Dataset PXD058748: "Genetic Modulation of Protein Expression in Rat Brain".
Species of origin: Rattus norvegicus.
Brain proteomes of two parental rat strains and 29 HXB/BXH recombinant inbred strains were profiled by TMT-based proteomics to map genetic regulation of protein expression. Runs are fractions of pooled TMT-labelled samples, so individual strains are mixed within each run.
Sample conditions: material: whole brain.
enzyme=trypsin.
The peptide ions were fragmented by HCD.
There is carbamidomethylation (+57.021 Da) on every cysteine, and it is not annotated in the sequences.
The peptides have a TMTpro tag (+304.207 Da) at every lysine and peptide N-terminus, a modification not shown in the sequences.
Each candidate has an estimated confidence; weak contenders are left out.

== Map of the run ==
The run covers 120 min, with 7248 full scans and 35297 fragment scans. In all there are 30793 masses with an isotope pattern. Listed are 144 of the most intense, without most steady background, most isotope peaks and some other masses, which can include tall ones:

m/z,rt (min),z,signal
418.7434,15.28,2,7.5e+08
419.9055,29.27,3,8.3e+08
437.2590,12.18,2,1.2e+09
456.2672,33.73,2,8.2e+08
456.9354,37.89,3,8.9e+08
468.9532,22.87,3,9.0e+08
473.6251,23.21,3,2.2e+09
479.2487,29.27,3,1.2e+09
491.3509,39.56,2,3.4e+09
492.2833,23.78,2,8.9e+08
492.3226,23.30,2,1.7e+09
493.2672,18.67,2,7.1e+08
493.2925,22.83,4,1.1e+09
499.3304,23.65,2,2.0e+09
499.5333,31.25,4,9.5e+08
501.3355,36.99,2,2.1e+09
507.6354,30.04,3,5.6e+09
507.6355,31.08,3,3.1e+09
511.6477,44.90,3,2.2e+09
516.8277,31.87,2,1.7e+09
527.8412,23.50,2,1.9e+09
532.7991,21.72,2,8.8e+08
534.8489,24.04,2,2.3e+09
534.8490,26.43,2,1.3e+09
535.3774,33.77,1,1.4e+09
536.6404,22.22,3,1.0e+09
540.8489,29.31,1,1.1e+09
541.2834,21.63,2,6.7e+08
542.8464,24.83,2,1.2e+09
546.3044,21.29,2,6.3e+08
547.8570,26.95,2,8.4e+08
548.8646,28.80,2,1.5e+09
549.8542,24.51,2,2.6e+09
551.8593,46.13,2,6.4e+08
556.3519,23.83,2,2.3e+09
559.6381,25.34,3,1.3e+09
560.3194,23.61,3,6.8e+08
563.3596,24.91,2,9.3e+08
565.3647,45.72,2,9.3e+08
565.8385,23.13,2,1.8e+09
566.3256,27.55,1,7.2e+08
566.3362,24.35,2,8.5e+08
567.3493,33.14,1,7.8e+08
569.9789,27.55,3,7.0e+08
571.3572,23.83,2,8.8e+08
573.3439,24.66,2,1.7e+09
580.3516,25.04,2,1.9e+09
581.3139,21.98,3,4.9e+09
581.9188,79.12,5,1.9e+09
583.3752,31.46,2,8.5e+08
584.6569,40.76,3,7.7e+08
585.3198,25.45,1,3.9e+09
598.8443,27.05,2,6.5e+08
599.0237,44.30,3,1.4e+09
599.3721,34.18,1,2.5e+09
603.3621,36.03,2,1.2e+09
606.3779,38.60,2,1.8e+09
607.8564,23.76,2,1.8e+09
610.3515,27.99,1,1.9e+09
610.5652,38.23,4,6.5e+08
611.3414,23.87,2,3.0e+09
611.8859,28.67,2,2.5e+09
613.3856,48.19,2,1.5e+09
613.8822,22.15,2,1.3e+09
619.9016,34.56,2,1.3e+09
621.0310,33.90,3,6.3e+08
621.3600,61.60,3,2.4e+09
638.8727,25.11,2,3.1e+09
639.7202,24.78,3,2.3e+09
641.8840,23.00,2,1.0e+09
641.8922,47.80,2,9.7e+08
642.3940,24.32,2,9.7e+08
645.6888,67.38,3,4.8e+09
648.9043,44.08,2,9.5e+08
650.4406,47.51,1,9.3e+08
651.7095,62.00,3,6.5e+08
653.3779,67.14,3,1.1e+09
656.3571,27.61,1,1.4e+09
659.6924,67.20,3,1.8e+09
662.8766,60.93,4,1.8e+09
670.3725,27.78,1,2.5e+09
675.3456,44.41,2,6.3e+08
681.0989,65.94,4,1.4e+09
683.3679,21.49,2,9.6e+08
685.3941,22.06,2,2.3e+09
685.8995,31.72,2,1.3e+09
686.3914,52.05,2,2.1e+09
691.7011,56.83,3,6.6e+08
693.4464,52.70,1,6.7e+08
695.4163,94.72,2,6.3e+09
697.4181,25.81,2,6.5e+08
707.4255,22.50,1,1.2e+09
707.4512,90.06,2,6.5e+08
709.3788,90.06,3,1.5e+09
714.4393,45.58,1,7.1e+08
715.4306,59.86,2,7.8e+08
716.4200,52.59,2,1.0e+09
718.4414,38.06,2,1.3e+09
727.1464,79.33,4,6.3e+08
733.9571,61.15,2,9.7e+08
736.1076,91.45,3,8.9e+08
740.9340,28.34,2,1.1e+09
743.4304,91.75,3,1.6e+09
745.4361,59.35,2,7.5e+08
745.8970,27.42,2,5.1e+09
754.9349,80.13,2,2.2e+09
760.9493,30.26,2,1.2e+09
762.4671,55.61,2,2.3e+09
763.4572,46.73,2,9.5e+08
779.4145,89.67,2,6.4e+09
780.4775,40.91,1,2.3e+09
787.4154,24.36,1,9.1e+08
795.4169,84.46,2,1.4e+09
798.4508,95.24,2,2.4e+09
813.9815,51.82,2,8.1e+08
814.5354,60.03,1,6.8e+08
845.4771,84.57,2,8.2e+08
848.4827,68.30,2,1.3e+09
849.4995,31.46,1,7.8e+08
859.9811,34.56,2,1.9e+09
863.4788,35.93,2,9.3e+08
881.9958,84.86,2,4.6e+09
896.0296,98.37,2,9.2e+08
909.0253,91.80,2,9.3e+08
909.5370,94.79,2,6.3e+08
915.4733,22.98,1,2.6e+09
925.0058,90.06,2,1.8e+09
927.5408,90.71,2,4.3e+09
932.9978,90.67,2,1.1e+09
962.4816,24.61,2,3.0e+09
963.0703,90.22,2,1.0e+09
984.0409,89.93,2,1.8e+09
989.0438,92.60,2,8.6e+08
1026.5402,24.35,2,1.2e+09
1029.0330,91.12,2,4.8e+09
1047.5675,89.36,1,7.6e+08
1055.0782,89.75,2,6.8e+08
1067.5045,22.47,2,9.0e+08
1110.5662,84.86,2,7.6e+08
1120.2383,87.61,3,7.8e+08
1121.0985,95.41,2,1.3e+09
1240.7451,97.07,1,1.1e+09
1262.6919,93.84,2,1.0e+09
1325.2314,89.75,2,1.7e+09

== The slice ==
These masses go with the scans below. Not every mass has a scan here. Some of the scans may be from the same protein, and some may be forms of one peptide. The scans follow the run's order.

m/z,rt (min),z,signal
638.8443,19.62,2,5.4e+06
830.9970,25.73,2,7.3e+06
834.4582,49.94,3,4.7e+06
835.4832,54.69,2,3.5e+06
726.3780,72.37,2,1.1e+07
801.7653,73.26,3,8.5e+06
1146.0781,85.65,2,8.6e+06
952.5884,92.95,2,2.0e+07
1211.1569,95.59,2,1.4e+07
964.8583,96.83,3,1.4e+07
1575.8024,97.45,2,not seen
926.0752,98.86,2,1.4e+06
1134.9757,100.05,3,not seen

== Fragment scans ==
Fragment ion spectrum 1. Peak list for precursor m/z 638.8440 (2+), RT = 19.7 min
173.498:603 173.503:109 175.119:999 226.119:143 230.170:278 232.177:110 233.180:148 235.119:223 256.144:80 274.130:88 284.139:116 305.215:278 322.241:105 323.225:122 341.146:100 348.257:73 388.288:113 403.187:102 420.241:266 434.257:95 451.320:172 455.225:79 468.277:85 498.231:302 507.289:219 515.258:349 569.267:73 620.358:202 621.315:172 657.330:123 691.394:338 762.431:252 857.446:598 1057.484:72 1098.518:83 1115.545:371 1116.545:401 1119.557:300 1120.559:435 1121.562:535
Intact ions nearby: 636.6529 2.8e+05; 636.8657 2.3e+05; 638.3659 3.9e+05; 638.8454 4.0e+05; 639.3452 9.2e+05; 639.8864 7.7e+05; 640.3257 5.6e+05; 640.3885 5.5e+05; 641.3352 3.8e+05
Candidates, best first:
#1 DSLAAPQDR (confidence 95%)
Protein: Isoform 2 of Septin-5 (Septin5, Q9JJM9-2)
Ions assigned:
175.119 → y1
305.215 → whole tag
341.146 → internal PQD
420.241 → b1
498.231 → y4-NH3
515.258 → y4
569.267 → y5-NH3
620.358 → b3
657.330 → y6
691.394 → b4
762.431 → b5
857.446 → y8

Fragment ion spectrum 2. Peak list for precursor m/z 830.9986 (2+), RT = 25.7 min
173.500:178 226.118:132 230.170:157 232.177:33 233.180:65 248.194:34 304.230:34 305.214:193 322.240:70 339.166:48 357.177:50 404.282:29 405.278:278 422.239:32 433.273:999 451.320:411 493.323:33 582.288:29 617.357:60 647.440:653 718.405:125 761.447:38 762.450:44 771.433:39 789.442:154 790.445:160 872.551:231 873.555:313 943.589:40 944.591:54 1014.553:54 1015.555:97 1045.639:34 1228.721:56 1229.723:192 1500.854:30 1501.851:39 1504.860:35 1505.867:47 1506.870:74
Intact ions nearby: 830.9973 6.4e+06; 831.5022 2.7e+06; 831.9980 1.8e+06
Candidates, best first:
#1 QPSTAPQPVK (confidence 99%)
Protein: Bridge-like lipid transfer protein family member 1 (Bltp1, F1LVK0)
Ions assigned:
226.118 → internal PQ
305.214 → whole tag
357.177 → internal PSTA
405.278 → a1
422.239 → internal PQPV
433.273 → b1
451.320 → y1
582.288 → internal PSTAPQ
617.357 → b3
647.440 → y3
718.405 → b4
761.447 → a5
771.433 → b5-H2O
789.442 → b5
872.551 → y5
943.589 → y6
1014.553 → b7
1228.721 → y9

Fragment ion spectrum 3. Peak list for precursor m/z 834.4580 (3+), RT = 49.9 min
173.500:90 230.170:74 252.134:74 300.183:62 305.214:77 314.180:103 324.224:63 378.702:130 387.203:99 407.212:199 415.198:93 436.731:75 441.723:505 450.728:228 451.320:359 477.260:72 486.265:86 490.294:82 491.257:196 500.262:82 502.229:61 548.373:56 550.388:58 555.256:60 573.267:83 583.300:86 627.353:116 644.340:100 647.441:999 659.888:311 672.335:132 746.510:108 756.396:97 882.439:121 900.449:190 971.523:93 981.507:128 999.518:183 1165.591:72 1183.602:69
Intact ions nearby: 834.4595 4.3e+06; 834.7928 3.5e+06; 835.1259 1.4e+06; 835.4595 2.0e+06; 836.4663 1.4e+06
Candidates, best first:
#1 AGGHEGSVPSPPGYSAVPVK (confidence 99%)
Protein: Ribosomal RNA-processing protein 7 homolog A (Rrp7a, D4AE65)
Ions assigned:
252.134 → internal PPG
305.214 → whole tag
314.180 → b4++
324.224 → y3++
378.702 → b5++
407.212 → b6++
415.198 → internal PPGY
441.723 → b7-H2O++
450.728 → b7++
451.320 → y1
490.294 → b3
491.257 → b8-H2O++
500.262 → b8++
502.229 → internal PPGYS
550.388 → y2
573.267 → internal PPGYSA
583.300 → b10-H2O++
627.353 → b4
647.441 → y3
659.888 → y10++
746.510 → y4
756.396 → b5
882.439 → b7-H2O
900.449 → b7
971.523 → a8
981.507 → b8-H2O
999.518 → b8
1165.591 → b10-H2O
1183.602 → b10

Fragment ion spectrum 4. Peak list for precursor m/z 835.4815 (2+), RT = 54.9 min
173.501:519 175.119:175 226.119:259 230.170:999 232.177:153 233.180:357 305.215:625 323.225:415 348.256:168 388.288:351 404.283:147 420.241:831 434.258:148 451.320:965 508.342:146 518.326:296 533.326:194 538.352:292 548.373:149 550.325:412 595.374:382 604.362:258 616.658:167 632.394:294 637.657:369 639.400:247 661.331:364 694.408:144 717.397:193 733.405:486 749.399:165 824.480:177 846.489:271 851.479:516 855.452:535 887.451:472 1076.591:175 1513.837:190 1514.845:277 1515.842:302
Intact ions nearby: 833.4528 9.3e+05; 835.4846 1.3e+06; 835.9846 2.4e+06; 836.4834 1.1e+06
Candidates, best first:
#1 DIAELTQGSK (confidence 99%)
Protein: Histone-lysine N-methyltransferase (Kmt2a, F1M0L3)
Ions assigned:
305.215 → whole tag
420.241 → b1
451.320 → y1
533.326 → b2
538.352 → y2
595.374 → y3
604.362 → b3
733.405 → b4
824.480 → y5
846.489 → b5

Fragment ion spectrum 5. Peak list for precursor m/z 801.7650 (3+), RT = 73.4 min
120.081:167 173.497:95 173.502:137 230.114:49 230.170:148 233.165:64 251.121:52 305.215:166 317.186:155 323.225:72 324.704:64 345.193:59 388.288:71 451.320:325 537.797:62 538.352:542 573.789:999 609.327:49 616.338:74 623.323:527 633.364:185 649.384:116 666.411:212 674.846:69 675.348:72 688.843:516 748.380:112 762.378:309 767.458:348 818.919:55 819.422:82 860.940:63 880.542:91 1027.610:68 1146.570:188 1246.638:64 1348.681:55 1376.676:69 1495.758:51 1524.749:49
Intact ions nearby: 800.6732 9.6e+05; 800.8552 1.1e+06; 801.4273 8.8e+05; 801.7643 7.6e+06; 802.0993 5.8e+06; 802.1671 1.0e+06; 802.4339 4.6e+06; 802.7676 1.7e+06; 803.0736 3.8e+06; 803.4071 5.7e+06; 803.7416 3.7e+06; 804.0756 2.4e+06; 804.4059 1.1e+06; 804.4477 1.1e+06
Candidates, best first:
#1 GRDPTAEDVMFLTQSK (confidence 99%)
Protein: SAM and SH3 domain containing 1 (Sash1, A0A8I6GLI1)
Ions assigned:
120.081 → imm F
230.114 → internal TQ
305.215 → whole tag
317.186 → b3++
324.704 → y3-H2O++
451.320 → y1
538.352 → y2
573.789 → b8++
616.338 → b3-NH3
623.323 → b9++
633.364 → b3
649.384 → y3-NH3
666.411 → y3
688.843 → b10++
762.378 → b11++
767.458 → y4
818.919 → b12++
819.422 → b12++ isotope
880.542 → y5
1027.610 → y6
1146.570 → b8
1348.681 → a10
1376.676 → b10

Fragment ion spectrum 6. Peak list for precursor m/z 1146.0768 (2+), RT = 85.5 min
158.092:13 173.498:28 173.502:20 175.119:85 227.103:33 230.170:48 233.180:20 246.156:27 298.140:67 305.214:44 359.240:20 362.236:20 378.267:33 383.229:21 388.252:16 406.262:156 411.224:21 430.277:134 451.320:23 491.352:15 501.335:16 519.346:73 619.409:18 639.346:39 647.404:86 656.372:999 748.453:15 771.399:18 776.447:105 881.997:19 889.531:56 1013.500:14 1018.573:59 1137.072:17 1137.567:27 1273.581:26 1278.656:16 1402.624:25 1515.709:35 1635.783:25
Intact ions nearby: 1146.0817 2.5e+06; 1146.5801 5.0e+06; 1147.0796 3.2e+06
Candidates, best first:
#1 TLQELEEMQNDPEAIAR (confidence 99%)
Protein: a variant or close relative of DCC-interacting protein 13-beta (Appl2, B4F779)
Ions assigned:
158.092 → y1-NH3
175.119 → y1
227.103 → internal PE
246.156 → y2
298.140 → internal PEA
305.214 → whole tag
359.240 → y3
378.267 → a1
406.262 → b1
411.224 → internal PEAI
430.277 → y4
491.352 → a2
501.335 → b2-H2O
519.346 → b2
619.409 → a3
639.346 → y6-NH3
647.404 → b3
656.372 → y6
748.453 → a4
771.399 → y7
776.447 → b4
889.531 → b5
1013.500 → y9
1018.573 → b6
1137.072 → prec-H2O++
1137.567 → prec-NH3++
1273.581 → y11
1278.656 → b8
1402.624 → y12
1515.709 → y13
1635.783 → b11

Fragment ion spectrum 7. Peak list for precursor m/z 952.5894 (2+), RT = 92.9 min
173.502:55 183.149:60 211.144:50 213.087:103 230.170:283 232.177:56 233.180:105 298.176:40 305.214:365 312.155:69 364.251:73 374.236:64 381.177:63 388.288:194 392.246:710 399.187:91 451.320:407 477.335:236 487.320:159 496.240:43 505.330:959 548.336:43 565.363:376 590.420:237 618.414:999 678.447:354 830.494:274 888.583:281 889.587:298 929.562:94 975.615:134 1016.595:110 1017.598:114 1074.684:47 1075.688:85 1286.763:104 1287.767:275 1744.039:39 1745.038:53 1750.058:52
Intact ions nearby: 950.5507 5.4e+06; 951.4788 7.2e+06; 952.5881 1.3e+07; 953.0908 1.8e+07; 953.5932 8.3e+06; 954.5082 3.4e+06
Candidates, best first:
#1 SLLPDVSPILNK (confidence 99%)
Protein: ST8 alpha-N-acetyl-neuraminide alpha-2,8-sialyltransferase 3 (St8sia3, G3V8D0)
Ions assigned:
183.149 → internal LP-CO
211.144 → internal LP
213.087 → internal PD
298.176 → internal SPI
305.214 → whole tag
312.155 → internal PDV
364.251 → a1
392.246 → b1
399.187 → internal PDVS
451.320 → y1
477.335 → a2
487.320 → b2-H2O
496.240 → internal PDVSP
505.330 → b2
548.336 → y2-NH3
565.363 → y2
590.420 → a3
618.414 → b3
678.447 → y3
830.494 → b5
888.583 → y5
889.587 → y5 isotope
929.562 → b6
975.615 → y6
1016.595 → b7
1017.598 → b7 isotope
1074.684 → y7
1286.763 → y9

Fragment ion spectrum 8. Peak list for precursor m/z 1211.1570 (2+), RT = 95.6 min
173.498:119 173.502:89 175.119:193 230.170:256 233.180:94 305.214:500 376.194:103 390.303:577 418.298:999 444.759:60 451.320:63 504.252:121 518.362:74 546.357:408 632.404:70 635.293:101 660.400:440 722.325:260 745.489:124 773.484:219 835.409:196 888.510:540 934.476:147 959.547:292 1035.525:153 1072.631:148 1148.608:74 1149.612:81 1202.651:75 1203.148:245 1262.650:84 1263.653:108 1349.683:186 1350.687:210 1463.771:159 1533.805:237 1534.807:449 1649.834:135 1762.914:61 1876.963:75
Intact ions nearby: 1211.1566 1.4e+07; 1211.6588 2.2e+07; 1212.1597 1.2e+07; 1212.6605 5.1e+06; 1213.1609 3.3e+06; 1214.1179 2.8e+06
Candidates, best first:
#1 LQNLDALSNLTVLSMQSNR (confidence 99%)
Protein: Protein phosphatase 1 regulatory subunit 7 (Ppp1r7, Q5HZV9)
Ions assigned:
175.119 → y1
305.214 → whole tag
376.194 → y3
390.303 → a1
418.298 → b1
504.252 → y4
518.362 → a2
546.357 → b2
632.404 → a3
635.293 → y5
660.400 → b3
722.325 → y6
745.489 → a4
773.484 → b4
835.409 → y7
888.510 → b5
934.476 → y8
959.547 → b6
1035.525 → y9
1072.631 → b7
1148.608 → y10
1149.612 → y10 isotope
1202.651 → prec-NH3++
1262.650 → y11
1263.653 → y11 isotope
1349.683 → y12
1350.687 → y12 isotope
1533.805 → y14

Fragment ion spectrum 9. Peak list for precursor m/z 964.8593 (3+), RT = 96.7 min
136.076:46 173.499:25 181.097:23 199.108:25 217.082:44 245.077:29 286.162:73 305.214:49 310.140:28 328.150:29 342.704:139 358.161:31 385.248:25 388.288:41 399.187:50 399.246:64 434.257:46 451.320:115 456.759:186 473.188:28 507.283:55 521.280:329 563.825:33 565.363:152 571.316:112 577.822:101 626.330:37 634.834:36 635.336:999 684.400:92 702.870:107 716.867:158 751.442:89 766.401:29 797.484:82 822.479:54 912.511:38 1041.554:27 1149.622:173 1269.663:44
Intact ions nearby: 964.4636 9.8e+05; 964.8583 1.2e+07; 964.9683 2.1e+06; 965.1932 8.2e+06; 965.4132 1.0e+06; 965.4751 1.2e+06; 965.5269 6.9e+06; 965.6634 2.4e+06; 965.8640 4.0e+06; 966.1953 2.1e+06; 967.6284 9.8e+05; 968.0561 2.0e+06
Candidates, best first:
#1 EHLIDELDYVLVPTEAWNK (confidence 99%)
Protein: Ubiquitin carboxyl-terminal hydrolase 4 (Usp4, B2GUZ1)
Ions assigned:
136.076 → imm Y
181.097 → internal PT-H2O
199.108 → internal PT
217.082 → internal DE-CO
245.077 → internal DE
286.162 → b2++
305.214 → whole tag
310.140 → internal PTE-H2O
328.150 → internal PTE
342.704 → b3++
358.161 → internal IDE
399.187 → internal PTEA
399.246 → b4++
434.257 → b1
451.320 → y1
456.759 → b5++
473.188 → internal DELD
521.280 → b6++
565.363 → y2
571.316 → b2
577.822 → b7++
626.330 → b8-H2O++
635.336 → b8++
684.400 → b3
716.867 → b9++
751.442 → y3
766.401 → b10++
797.484 → b4
822.479 → y4
912.511 → b5
1041.554 → b6
1149.622 → y7
1269.663 → b8

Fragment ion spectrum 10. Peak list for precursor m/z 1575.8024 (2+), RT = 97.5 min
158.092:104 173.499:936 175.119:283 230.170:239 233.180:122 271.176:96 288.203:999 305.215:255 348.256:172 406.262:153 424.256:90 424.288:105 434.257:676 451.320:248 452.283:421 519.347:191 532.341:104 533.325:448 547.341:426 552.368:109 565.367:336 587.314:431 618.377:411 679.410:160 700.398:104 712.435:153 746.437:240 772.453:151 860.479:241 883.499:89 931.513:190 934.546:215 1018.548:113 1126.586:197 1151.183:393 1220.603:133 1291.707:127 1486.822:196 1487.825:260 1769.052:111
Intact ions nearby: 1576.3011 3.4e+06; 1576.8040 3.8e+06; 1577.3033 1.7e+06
Candidates, best first:
#1 ELAQNASSDTPMDPVTFIQTLPSDLR (confidence 99%)
Protein: E3 ubiquitin-protein ligase HUWE1 (Huwe1, P51593)
Ions assigned:
158.092 → y1-NH3
175.119 → y1
271.176 → y2-NH3
288.203 → y2
305.215 → whole tag
406.262 → a1
434.257 → b1
519.347 → a2
547.341 → b2
587.314 → y5
618.377 → b3
700.398 → y6
746.437 → b4
860.479 → b5
931.513 → b6
1018.548 → b7
1220.603 → b9
1486.822 → y13
1487.825 → y13 isotope

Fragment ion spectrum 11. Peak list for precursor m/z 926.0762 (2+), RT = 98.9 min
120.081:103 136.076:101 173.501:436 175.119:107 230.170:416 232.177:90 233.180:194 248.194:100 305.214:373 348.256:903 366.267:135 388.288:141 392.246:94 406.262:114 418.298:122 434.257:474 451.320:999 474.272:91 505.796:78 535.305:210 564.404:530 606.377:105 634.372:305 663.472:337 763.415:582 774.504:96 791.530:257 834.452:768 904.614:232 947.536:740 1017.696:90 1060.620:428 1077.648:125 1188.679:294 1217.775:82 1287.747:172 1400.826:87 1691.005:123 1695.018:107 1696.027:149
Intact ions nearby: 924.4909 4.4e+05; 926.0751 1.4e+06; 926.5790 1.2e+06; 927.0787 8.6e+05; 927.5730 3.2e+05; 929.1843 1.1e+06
Candidates, best first:
#1 ETVEALLQVLK (confidence 99%)
Protein: Methylenetetrahydrofolate reductase (Mthfr, A6IU41)
Ions assigned:
305.214 → whole tag
406.262 → a1
434.257 → b1
451.320 → y1
535.305 → b2
564.404 → y2
606.377 → a3
634.372 → b3
663.472 → y3
763.415 → b4
774.504 → y4-NH3
791.530 → y4
834.452 → b5
904.614 → y5
947.536 → b6
1017.696 → y6
1060.620 → b7
1188.679 → b8
1217.775 → y8
1287.747 → b9
1400.826 → b10

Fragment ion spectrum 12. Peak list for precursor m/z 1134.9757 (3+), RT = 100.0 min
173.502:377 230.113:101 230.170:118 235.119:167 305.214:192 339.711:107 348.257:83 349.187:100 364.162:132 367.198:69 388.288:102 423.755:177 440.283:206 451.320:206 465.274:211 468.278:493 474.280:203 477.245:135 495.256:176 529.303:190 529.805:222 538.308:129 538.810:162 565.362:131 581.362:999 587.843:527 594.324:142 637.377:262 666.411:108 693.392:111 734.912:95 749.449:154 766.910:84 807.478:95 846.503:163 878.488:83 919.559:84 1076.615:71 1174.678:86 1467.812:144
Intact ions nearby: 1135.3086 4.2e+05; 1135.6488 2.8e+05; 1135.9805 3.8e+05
Candidates, best first:
#1 YLPPATQVVLISATLPHEILEM(+15.99)TNK (confidence 90%)
Protein: Eukaryotic initiation factor 4A-III (Eif4a3, Q3B8Q2)
Ions assigned:
305.214 → whole tag
364.162 → internal PHE
367.198 → internal PPAT
440.283 → a1
451.320 → y1
468.278 → b1
477.245 → internal LPHE
495.256 → internal PPATQ
565.362 → y2
581.362 → b2
594.324 → internal PPATQV
666.411 → y3
749.449 → y4-CH4SO
846.503 → b5
878.488 → y5-CH4SO
1174.678 → b8
1467.812 → b24-H2O++

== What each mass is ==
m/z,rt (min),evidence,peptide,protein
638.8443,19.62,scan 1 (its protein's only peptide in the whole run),DSLAAPQDR,Septin5 (rests on one peptide)
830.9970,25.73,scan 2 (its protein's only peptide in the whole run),QPSTAPQPVK,Bltp1 (rests on one peptide)
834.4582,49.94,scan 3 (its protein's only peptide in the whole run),AGGHEGSVPSPPGYSAVPVK,Rrp7a (rests on one peptide)
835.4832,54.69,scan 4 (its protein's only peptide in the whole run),DIAELTQGSK,Kmt2a (rests on one peptide)
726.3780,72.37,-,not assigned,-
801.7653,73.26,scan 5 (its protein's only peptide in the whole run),GRDPTAEDVMFLTQSK,Sash1 (rests on one peptide)
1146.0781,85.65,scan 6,TLQELEEMQNDPEAIAR,a variant or close relative of Appl2
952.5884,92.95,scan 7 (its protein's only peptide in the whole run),SLLPDVSPILNK,St8sia3 (rests on one peptide)
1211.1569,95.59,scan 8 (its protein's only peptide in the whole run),LQNLDALSNLTVLSMQSNR,Ppp1r7 (rests on one peptide)
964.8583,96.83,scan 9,EHLIDELDYVLVPTEAWNK,Usp4
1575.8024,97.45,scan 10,ELAQNASSDTPMDPVTFIQTLPSDLR,Huwe1
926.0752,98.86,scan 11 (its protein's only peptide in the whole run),ETVEALLQVLK,Mthfr (rests on one peptide)
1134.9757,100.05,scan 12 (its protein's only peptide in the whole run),YLPPATQVVLISATLPHEILEM(+15.99)TNK,Eif4a3 (rests on one peptide)